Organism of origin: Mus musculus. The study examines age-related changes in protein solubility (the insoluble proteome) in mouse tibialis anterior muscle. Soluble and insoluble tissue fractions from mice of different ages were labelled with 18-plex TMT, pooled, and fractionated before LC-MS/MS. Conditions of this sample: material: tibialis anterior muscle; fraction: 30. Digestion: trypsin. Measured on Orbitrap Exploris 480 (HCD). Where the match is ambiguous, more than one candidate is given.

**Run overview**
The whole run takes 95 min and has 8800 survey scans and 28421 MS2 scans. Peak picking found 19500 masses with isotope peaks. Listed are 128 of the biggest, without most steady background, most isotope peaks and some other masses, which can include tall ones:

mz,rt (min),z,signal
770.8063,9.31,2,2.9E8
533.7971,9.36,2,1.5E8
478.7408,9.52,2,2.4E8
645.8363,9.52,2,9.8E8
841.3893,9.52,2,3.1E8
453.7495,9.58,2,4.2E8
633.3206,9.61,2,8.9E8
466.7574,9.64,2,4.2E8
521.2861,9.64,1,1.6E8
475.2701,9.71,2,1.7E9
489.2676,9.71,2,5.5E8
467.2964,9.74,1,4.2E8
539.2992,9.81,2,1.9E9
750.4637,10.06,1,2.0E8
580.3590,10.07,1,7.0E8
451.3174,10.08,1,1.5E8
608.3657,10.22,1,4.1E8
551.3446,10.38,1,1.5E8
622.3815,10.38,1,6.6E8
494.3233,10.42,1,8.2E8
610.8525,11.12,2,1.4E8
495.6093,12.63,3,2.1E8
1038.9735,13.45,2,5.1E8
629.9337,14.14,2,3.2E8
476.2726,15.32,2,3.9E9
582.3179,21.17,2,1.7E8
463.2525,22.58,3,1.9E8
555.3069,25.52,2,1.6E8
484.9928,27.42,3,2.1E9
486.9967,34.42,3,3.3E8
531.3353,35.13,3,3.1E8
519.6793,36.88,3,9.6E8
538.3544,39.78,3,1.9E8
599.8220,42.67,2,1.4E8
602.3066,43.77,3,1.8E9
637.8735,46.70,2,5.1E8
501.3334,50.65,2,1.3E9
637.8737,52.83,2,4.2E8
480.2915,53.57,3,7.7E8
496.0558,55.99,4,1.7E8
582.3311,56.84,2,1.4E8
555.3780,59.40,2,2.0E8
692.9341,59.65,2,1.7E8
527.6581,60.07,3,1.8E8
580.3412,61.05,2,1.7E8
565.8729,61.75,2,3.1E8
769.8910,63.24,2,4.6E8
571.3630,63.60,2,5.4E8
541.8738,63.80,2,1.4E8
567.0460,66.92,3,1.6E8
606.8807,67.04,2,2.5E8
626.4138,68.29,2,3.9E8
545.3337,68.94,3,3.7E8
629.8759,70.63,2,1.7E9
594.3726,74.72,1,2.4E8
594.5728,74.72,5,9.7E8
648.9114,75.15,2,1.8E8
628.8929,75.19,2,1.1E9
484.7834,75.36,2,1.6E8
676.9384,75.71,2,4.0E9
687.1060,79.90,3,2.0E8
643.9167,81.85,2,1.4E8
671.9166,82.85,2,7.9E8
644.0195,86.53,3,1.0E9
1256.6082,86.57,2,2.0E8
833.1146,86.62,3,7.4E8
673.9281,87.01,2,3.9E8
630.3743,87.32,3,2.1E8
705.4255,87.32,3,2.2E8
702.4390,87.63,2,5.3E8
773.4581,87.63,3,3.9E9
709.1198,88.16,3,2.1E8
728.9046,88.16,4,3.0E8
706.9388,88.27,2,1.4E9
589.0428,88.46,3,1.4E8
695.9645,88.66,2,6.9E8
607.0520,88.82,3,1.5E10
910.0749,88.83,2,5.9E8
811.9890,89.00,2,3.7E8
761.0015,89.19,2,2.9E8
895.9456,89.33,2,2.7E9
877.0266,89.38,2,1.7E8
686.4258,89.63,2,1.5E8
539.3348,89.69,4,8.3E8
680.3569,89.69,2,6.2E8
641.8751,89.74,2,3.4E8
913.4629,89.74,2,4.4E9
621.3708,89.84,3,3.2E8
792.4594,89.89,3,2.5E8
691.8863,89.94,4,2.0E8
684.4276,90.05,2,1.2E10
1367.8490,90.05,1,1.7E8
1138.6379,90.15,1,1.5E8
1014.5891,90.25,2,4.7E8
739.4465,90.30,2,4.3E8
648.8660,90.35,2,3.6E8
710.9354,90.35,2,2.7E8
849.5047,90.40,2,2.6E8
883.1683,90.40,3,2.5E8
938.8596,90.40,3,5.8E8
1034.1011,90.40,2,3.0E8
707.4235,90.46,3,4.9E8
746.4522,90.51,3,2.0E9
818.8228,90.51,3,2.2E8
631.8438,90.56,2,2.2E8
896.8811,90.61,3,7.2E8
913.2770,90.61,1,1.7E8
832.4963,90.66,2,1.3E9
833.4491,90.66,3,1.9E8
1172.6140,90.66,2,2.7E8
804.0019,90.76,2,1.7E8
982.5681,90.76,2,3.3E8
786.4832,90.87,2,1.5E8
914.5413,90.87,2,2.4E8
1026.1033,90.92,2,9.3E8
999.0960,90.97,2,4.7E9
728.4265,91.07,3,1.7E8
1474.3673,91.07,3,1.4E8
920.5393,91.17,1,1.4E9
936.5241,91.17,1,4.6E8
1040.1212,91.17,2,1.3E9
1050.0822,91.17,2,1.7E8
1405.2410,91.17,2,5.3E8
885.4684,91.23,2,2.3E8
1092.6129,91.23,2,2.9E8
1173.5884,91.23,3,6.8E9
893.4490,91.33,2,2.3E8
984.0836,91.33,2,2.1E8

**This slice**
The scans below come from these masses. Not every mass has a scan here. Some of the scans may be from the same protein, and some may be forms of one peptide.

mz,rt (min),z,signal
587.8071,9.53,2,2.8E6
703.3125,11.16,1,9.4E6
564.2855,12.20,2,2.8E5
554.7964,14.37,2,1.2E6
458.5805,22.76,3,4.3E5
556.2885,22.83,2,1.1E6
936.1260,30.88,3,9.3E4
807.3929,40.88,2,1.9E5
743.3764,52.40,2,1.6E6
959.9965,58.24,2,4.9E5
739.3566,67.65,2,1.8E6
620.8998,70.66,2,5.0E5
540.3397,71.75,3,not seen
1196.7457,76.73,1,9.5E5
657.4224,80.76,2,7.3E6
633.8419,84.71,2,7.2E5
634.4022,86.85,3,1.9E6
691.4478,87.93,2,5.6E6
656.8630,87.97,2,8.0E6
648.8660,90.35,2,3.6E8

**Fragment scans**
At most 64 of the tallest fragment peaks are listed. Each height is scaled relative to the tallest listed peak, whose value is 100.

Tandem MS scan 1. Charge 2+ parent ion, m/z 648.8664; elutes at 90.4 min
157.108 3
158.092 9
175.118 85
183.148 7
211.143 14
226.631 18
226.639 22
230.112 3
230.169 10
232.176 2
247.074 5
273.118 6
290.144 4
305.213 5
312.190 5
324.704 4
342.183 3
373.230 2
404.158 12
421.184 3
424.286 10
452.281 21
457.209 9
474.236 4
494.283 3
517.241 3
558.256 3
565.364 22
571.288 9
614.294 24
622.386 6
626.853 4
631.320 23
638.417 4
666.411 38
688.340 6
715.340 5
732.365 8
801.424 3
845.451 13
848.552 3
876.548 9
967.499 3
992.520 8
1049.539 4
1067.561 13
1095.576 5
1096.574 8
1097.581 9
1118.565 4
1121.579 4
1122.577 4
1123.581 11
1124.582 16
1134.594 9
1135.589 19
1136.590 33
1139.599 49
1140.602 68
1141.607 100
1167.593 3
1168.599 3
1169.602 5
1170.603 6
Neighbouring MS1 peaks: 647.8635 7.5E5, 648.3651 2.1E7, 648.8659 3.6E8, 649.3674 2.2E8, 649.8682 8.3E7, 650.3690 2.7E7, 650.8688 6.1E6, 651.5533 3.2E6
Best match: [+304.2071]-FLTPLMDR
Conf.: 99%
Protein: Myosin-binding protein C, fast-type (Mybpc2, Q5XKE0)
Peak identities:
157.108: y1-H2O
158.092: y1-NH3
175.118: y1
273.118: y2-NH3
290.144: y2
305.213: whole tag
312.190: int. LTP
342.183: int. PLM
404.158: y3-NH3
421.184: y3
424.286: a1
452.281: b1
457.209: int. PLMD
517.241: y4-NH3
565.364: b2
614.294: y5-NH3
631.320: y5
638.417: a3
666.411: b3
715.340: y6-NH3
732.365: y6
845.451: y7
848.552: a5
876.548: b5

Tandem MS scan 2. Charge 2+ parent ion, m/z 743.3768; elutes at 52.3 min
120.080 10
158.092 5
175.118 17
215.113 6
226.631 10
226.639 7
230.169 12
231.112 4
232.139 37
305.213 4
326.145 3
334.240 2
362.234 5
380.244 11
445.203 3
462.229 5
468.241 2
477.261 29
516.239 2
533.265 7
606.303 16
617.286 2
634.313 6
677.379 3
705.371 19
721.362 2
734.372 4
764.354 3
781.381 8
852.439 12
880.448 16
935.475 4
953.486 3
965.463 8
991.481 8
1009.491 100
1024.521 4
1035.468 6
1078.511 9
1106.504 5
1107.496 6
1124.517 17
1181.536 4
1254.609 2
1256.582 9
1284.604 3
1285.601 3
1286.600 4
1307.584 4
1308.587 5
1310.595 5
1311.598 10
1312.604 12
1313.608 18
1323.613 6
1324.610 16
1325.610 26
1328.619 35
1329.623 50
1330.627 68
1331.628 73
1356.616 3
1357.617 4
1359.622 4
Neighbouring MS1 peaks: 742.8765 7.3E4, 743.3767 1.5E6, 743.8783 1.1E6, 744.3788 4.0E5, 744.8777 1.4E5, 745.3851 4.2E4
Best match: [+304.2071]-GDEVFTATEGR
Conf.: 99%
Protein: Myosin-binding protein C, fast-type (Mybpc2, Q5XKE0)
Peak identities:
120.080: immonium F
158.092: y1-NH3
175.118: y1
215.113: y2-NH3
232.139: y2
305.213: whole tag
334.240: a1
362.234: b1
445.203: y4-NH3
462.229: y4
477.261: b2
516.239: y5-NH3
533.265: y5
606.303: b3
617.286: y6-NH3
634.313: y6
677.379: a4
705.371: b4
734.372: parent-H2O++
764.354: y7-NH3
781.381: y7
852.439: b5
880.448: y8
935.475: b6-H2O
953.486: b6
991.481: y9-H2O
1009.491: y9
1024.521: b7
1106.504: y10-H2O
1107.496: y10-NH3
1124.517: y10
1254.609: b9

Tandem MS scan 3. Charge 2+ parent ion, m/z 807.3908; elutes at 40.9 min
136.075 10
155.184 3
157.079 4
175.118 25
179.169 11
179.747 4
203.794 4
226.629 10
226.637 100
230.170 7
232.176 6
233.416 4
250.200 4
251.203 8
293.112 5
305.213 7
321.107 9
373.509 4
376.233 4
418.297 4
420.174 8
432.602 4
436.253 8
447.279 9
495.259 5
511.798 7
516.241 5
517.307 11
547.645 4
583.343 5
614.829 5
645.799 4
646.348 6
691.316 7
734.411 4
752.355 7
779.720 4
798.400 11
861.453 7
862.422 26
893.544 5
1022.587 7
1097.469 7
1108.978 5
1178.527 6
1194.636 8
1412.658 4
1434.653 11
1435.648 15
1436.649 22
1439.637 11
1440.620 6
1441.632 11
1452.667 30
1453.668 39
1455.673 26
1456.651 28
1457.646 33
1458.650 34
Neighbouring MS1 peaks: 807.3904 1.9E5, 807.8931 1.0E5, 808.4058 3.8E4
Best match: [+304.2071]-MNSDSEELTQR
Conf.: 70%
Not ruled out: something unlisted, 30%
Protein: Utrophin (Utrn, E9Q6R7), if the peptide is right
Peak identities:
175.118: y1
305.213: whole tag
436.253: b1
517.307: y4
646.348: y5
752.355: b4
862.422: y7
1097.469: b7
1178.527: y10

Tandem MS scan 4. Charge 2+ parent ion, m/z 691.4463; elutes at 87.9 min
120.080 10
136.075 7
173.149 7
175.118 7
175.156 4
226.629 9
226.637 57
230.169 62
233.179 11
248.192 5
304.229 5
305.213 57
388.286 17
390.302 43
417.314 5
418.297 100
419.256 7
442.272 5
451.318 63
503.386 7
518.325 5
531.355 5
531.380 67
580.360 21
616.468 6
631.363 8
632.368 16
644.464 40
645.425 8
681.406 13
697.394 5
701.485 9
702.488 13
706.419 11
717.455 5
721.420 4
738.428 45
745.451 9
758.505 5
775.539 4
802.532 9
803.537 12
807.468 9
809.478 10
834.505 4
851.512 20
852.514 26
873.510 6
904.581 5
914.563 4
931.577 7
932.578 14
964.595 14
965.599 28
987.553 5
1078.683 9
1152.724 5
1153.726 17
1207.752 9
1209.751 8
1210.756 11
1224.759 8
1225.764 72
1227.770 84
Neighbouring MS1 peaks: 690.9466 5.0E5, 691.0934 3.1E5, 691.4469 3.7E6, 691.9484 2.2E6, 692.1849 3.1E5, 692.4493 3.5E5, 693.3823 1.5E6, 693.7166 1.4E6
Best match: [+304.2071]-LLLGTEK[+304.2071]
Conf.: 99%
Protein: Prosaposin (Psap, Q61207)
Peak identities:
305.213: whole tag
390.302: a1
418.297: b1
451.318: y1
503.386: a2
531.380: b2
580.360: y2
616.468: a3
644.464: b3
681.406: y3
701.485: b4
738.428: y4
802.532: b5
851.512: y5
931.577: b6
964.595: y6

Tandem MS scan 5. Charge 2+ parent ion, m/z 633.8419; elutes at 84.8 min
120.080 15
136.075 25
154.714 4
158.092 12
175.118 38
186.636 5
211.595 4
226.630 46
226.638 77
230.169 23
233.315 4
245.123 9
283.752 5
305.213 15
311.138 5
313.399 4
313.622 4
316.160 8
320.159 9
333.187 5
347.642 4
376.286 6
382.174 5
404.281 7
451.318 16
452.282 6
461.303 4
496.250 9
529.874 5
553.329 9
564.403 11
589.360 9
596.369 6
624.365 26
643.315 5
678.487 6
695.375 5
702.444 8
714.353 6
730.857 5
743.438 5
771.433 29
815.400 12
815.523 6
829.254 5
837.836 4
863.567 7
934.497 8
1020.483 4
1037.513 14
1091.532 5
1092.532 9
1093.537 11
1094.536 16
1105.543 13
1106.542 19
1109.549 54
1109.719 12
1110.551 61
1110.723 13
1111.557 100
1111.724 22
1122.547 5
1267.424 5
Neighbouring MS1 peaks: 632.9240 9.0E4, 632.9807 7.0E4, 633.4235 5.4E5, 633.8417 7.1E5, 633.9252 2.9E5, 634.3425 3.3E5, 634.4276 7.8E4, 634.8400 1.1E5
Best match: [+304.2071]-FTAFYASR
Conf.: 99%
Protein: Cullin-1 (Cul1, Q9WTX6)
Peak identities:
120.080: immonium F
136.075: immonium Y
158.092: y1-NH3
175.118: y1
245.123: y2-NH3
305.213: whole tag
316.160: y3-NH3
320.159: int. TAF
333.187: y3
382.174: int. AFY
452.282: b1
496.250: y4
553.329: b2
596.369: a3
624.365: b3
643.315: y5
714.353: y6
743.438: a4
771.433: b4
815.400: y7
934.497: b5

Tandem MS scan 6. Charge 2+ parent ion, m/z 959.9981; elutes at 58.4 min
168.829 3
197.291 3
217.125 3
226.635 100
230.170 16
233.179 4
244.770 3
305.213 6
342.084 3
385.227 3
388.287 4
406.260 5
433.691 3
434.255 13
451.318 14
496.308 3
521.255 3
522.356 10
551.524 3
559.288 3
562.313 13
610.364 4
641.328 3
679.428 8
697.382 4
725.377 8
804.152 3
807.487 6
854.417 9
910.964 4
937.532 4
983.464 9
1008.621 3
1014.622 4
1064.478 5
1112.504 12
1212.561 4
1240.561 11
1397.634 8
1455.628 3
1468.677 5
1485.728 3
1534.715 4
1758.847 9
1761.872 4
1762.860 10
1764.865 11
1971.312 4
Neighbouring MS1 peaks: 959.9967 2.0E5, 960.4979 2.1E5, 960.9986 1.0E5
Best match: [+304.2071]-EQYEEEQEVK[+304.2071]
Conf.: 99%
Protein: Myosin, heavy chain 15 (Myh15, E9Q264)
Peak identities:
305.213: whole tag
406.260: a1
434.255: b1
451.318: y1
562.313: b2
679.428: y3
697.382: a3
725.377: b3
807.487: y4
854.417: b4
983.464: b5
1112.504: b6
1212.561: a7
1240.561: b7
1468.677: b9
1485.728: y9

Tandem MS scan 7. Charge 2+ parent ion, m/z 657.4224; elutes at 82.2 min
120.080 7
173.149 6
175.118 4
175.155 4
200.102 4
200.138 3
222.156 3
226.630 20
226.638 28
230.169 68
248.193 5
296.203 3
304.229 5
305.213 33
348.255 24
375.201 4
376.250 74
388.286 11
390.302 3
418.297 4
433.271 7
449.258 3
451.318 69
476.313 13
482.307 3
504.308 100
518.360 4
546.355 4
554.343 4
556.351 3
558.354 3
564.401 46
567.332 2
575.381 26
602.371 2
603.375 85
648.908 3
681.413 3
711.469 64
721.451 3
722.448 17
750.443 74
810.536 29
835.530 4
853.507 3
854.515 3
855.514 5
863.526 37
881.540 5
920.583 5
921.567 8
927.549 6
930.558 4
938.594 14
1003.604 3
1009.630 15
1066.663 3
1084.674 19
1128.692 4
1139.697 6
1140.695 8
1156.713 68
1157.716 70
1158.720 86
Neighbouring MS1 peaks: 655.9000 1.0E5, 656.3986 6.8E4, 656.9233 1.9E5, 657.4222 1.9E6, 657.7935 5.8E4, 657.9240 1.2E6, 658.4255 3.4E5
Best match: [+304.2071]-AGLGFLK[+304.2071]
Conf.: 35%
Not ruled out: something unlisted, 65%
Peak identities:
120.080: immonium F
305.213: whole tag
348.255: a1
375.201: int. GLGF
376.250: b1
433.271: b2
451.318: y1
518.360: a3
546.355: b3
564.401: y2
575.381: a4
603.375: b4
648.908: parent-NH3++
711.469: y3
722.448: a5
750.443: b5
835.530: a6
863.526: b6
921.567: y6-NH3
938.594: y6

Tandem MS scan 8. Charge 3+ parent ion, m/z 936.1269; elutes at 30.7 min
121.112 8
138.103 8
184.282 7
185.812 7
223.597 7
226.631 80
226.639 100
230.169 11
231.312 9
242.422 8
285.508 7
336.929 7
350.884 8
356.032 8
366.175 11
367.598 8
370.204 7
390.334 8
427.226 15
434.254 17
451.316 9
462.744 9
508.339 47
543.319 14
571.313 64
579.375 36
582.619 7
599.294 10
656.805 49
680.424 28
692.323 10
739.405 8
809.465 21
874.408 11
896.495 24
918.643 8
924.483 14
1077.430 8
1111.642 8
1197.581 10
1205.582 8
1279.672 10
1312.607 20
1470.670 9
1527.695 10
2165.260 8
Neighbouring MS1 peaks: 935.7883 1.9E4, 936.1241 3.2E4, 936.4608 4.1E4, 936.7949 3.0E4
Best match: [+304.2071]-EHPAGGASGEDASGPGTQSETAGK[+304.2071]
Conf.: 99%
Protein: Nuclear mitotic apparatus protein 1 (Numa1, E9Q7G0)
Peak identities:
370.204: b4++
427.226: b6++
434.254: b1
451.316: y1
462.744: b7++
508.339: y2
543.319: a2
571.313: b2
579.375: y3
599.294: b10++
656.805: b11++
680.424: y4
692.323: b12++
739.405: b4
809.465: y5
896.495: y6
924.483: b7
1197.581: b10
1279.672: y10
1312.607: b11
1470.670: b13
1527.695: b14

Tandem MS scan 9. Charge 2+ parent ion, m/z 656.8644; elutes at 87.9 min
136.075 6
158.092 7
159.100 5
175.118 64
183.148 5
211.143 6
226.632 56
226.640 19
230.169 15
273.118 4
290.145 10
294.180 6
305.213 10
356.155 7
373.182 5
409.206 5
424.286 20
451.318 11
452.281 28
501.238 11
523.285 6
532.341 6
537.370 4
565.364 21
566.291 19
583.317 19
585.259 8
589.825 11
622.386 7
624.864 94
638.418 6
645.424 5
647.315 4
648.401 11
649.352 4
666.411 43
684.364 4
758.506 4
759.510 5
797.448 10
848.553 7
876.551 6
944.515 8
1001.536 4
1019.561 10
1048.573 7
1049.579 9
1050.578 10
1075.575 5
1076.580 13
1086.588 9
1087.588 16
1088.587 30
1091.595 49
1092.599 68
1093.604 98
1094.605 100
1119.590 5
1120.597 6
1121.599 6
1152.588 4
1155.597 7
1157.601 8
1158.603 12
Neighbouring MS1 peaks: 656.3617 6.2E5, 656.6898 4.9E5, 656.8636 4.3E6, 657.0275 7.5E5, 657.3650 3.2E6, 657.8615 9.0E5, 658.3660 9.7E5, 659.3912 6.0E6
Relative to scan 1, the neutral mass is about 16.00 Da heavier. Recurring here: scan 1's b1, b2, b3, b5, y1 and y2. Shifted by that mass: that scan's y5 to 647.315.
Best match: [+304.2071]-FLTPLM[+15.9949]DR
Conf.: 99%
Protein: Myosin-binding protein C, fast-type (Mybpc2, Q5XKE0)
Peak identities:
158.092: y1-NH3
175.118: y1
273.118: y2-NH3
290.145: y2
305.213: whole tag
373.182: y3-CH4SO
424.286: a1
452.281: b1
537.370: a2
565.364: b2
583.317: y5-CH4SO
624.864: parent-CH4SO++
638.418: a3
647.315: y5
648.401: b3-H2O
666.411: b3
684.364: y6-CH4SO
797.448: y7-CH4SO
848.553: a5
876.551: b5
1120.597: b7-H2O
1121.599: b7-H2O isotope

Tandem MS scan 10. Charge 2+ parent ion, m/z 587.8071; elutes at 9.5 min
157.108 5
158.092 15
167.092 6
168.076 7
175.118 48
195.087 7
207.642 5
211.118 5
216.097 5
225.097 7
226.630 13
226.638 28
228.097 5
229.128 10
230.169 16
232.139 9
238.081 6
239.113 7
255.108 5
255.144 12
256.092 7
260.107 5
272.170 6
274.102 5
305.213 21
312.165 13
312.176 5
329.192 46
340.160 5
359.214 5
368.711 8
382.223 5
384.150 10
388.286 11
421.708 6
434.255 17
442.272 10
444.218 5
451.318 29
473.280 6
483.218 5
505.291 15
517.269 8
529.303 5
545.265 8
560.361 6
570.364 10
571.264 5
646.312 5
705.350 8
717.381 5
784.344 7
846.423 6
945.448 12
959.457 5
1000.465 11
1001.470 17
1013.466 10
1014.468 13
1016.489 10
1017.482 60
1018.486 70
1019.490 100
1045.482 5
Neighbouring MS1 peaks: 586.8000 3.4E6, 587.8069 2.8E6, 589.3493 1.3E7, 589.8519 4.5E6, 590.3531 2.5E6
Best match: [+304.2071]-SHTSEGPR
Conf.: 99%
Protein: Protein NDRG1 (Ndrg1, Q62433)
Peak identities:
157.108: y1-H2O
158.092: y1-NH3
175.118: y1
255.144: y2-NH3
272.170: y2
305.213: whole tag
312.165: y3-NH3
329.192: y3
529.303: b2
545.265: y5
646.312: y6
717.381: b4
846.423: b5

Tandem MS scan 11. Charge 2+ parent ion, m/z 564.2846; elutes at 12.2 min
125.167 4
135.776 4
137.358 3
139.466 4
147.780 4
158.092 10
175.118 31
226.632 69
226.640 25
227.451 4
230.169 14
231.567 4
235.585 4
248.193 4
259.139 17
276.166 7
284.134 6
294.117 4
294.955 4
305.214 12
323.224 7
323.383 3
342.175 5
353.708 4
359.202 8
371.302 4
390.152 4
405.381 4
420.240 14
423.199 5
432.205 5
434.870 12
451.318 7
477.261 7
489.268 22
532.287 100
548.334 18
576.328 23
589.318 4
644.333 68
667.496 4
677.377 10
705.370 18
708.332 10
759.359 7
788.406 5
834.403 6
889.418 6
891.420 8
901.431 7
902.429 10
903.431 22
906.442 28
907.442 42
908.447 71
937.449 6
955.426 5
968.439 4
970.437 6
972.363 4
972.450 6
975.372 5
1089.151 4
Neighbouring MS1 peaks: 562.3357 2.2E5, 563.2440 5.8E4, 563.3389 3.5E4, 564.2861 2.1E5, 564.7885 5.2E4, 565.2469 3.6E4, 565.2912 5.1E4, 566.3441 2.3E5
Best match: [+304.2071]-DGVEM[+15.9949]TR
Conf.: 99%
Protein: Myosin-binding protein C, fast-type (Mybpc2, Q5XKE0)
Peak identities:
158.092: y1-NH3
175.118: y1
259.139: y2-NH3
276.166: y2
305.214: whole tag
359.202: y3-CH4SO
420.240: b1
423.199: y3
477.261: b2
532.287: parent-CH4SO++
548.334: a3
576.328: b3
644.333: y6-CH4SO
677.377: a4
705.370: b4
708.332: y6
788.406: b5-CH4SO
834.403: b5-H2O

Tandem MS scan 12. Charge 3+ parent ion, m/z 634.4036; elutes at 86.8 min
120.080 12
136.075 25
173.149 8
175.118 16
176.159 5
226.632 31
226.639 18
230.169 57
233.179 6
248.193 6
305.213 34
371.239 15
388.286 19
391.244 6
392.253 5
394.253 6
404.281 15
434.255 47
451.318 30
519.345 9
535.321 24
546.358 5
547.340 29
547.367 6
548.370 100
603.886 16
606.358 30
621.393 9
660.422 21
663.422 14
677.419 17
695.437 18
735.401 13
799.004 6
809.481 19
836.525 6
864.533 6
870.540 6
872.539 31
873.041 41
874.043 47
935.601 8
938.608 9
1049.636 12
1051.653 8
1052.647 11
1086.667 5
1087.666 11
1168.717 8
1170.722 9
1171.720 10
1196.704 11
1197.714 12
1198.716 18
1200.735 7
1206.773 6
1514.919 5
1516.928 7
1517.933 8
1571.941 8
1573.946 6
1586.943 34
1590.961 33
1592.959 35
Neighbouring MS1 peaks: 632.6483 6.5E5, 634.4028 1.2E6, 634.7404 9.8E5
Best match: [+304.2071]-EIIK[+304.2071]NFPK[+304.2071]
Conf.: 99%
Protein: Carnosine N-methyltransferase (Carnmt1, Q80UY1)
Peak identities:
120.080: immonium F
305.213: whole tag
434.255: b1
451.318: y1
519.345: a2
547.340: b2
548.370: y2
603.886: b5++
621.393: y5++
660.422: b3
677.419: b6++
695.437: y3
809.481: y4
1206.773: b5

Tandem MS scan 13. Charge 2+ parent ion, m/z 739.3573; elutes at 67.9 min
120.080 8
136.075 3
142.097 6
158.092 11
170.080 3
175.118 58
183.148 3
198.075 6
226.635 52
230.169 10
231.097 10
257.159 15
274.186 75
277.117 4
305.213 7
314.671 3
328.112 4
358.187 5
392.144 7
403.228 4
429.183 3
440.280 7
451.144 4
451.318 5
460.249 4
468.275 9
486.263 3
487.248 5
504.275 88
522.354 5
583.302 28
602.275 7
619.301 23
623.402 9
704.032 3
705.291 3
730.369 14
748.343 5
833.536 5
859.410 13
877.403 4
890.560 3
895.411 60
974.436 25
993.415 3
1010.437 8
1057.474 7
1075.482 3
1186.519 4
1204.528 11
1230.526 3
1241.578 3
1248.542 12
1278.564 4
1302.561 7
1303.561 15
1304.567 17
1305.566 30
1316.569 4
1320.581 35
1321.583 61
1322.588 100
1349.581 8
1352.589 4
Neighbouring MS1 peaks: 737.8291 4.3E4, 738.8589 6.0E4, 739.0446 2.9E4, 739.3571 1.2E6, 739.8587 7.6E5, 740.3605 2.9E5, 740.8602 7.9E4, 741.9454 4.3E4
Best match: [+304.2071]-YDFEDTEVR
Conf.: 99%
Protein: Voltage-dependent L-type calcium channel subunit alpha-1S (Cacna1s, Q02789)
Peak identities:
120.080: immonium F
136.075: immonium Y
158.092: y1-NH3
175.118: y1
231.097: int. TE
257.159: y2-NH3
274.186: y2
277.117: int. FE
305.213: whole tag
392.144: int. DFE
403.228: y3
440.280: a1
468.275: b1
486.263: y4-H2O
487.248: y4-NH3
504.275: y4
583.302: b2
602.275: y5-NH3
619.301: y5
730.369: b3
748.343: y6
859.410: b4
877.403: y7-H2O
895.411: y7
974.436: b5
993.415: y8-NH3
1010.437: y8
1057.474: b6-H2O
1075.482: b6
1186.519: b7-H2O
1204.528: b7

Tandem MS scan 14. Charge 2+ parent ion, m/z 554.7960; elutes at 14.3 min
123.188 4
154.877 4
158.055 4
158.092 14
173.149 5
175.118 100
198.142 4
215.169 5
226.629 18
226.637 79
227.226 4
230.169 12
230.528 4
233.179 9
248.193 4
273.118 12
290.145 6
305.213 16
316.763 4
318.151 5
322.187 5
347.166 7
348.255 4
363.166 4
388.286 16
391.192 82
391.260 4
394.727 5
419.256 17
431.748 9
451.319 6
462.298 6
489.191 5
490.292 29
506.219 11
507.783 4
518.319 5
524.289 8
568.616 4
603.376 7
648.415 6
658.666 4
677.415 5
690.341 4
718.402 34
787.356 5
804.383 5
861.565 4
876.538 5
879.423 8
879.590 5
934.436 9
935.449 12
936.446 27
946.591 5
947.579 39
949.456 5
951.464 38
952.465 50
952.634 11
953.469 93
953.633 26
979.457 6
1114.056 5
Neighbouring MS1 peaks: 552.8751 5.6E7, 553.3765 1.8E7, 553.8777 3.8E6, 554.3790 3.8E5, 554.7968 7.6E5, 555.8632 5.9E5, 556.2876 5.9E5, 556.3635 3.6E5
Best match: [+304.2071]-NAIDTDR
Conf.: 99%
Protein: Ubiquitin carboxyl-terminal hydrolase 24 (Usp24, B1AY13)
Peak identities:
158.092: y1-NH3
175.118: y1
273.118: y2-NH3
290.145: y2
305.213: whole tag
391.192: y3
391.260: a1
419.256: b1
462.298: a2
489.191: y4-NH3
490.292: b2
506.219: y4
603.376: b3
690.341: y6
718.402: b4

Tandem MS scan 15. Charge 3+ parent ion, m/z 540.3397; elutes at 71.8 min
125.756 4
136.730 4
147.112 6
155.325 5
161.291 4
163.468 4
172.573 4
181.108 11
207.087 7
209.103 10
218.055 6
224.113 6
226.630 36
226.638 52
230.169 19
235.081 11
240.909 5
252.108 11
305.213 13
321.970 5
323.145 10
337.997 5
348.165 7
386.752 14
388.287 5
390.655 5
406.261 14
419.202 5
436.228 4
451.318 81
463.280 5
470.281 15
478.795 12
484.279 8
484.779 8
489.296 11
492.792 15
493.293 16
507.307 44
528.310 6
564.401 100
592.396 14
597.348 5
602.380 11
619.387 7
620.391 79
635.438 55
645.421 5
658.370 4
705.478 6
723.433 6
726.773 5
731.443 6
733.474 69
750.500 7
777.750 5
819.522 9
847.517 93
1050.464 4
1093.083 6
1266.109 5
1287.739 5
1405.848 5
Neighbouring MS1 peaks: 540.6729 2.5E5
Best match: [+304.2071]-TTLLNHALK[+304.2071]
Conf.: 98%
Protein: Origin recognition complex subunit 4 (Orc4, O88708)
Peak identities:
181.108: int. HA-CO
209.103: int. HA
224.113: int. NH-CO
252.108: int. NH
305.213: whole tag
323.145: int. NHA
386.752: y4++
406.261: b1
436.228: int. LNHA
451.318: y1
484.279: b6-NH3++
484.779: b6-NH3++ isotope
489.296: b2-H2O
492.792: b6++
493.293: b6++ isotope
507.307: b2
528.310: b7++
564.401: y2
592.396: a3
602.380: b3-H2O
620.391: b3
635.438: y3
705.478: a4
733.474: b4
819.522: a5
847.517: b5

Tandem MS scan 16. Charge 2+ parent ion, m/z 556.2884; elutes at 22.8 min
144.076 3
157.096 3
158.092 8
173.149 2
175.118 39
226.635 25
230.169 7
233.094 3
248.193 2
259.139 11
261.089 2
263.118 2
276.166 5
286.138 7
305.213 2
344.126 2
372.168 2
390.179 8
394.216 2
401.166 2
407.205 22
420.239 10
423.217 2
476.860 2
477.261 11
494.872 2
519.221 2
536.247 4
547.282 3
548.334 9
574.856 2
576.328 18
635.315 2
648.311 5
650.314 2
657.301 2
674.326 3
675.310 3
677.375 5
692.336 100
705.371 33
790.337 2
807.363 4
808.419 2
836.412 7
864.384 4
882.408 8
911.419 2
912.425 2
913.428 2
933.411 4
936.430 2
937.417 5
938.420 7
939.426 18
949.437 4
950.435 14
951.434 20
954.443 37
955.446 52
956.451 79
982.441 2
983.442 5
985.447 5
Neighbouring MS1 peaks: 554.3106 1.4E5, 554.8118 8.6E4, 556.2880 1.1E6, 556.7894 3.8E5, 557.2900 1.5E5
Relative to scan 11, this peptide measures about 15.99 Da lighter. Shared peaks include scan 11's b1, b2, b3, b4, y1 and y2. Moved by the same mass: that scan's y3 to 407.205, y6 to 692.336.
Best match: [+304.2071]-DGVEMTR
Conf.: 99%
Protein: Myosin-binding protein C, fast-type (Mybpc2, Q5XKE0)
Peak identities:
157.096: int. GV
158.092: y1-NH3
175.118: y1
233.094: int. MT
259.139: y2-NH3
261.089: int. EM
276.166: y2
286.138: int. GVE
305.213: whole tag
390.179: y3-NH3
407.205: y3
420.239: b1
477.261: b2
519.221: y4-NH3
536.247: y4
547.282: parent-H2O++
548.334: a3
576.328: b3
635.315: y5
674.326: y6-H2O
675.310: y6-NH3
677.375: a4
692.336: y6
705.371: b4
808.419: a5
836.412: b5

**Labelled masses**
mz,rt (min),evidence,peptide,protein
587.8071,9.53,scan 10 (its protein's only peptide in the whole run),[+304.2071]-SHTSEGPR,Ndrg1 (rests on one peptide)
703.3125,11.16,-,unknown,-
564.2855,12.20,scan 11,[+304.2071]-DGVEM[+15.9949]TR,Mybpc2
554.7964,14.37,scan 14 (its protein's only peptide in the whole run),[+304.2071]-NAIDTDR,Usp24 (rests on one peptide)
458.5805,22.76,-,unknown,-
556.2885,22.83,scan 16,[+304.2071]-DGVEMTR,Mybpc2
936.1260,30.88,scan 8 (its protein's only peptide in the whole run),[+304.2071]-EHPAGGASGEDASGPGTQSETAGK[+304.2071],Numa1 (rests on one peptide)
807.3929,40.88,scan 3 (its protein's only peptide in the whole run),[+304.2071]-MNSDSEELTQR (uncertain),"Utrn, if the peptide is right (rests on one peptide)"
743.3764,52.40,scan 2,[+304.2071]-GDEVFTATEGR,Mybpc2
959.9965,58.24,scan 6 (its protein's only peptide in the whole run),[+304.2071]-EQYEEEQEVK[+304.2071],Myh15 (rests on one peptide)
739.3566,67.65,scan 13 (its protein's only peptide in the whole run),[+304.2071]-YDFEDTEVR,Cacna1s (rests on one peptide)
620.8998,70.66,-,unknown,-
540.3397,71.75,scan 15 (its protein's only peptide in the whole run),[+304.2071]-TTLLNHALK[+304.2071],Orc4 (rests on one peptide)
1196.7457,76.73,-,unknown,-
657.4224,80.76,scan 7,[+304.2071]-AGLGFLK[+304.2071] (only a guess),-
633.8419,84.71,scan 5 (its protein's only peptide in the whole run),[+304.2071]-FTAFYASR,Cul1 (rests on one peptide)
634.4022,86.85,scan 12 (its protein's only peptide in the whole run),[+304.2071]-EIIK[+304.2071]NFPK[+304.2071],Carnmt1 (rests on one peptide)
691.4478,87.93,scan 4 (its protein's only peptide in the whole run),[+304.2071]-LLLGTEK[+304.2071],Psap (rests on one peptide)
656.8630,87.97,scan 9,[+304.2071]-FLTPLM[+15.9949]DR,Mybpc2
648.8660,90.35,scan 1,[+304.2071]-FLTPLMDR,Mybpc2

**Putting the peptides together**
- Scans 1, 2, 9, 11 and 16: 3 peptides of Myosin-binding protein C, fast-type (Mybpc2, Q5XKE0). These scans cover residues 376-382, 576-586 and 1045-1052 of its 1136 residues.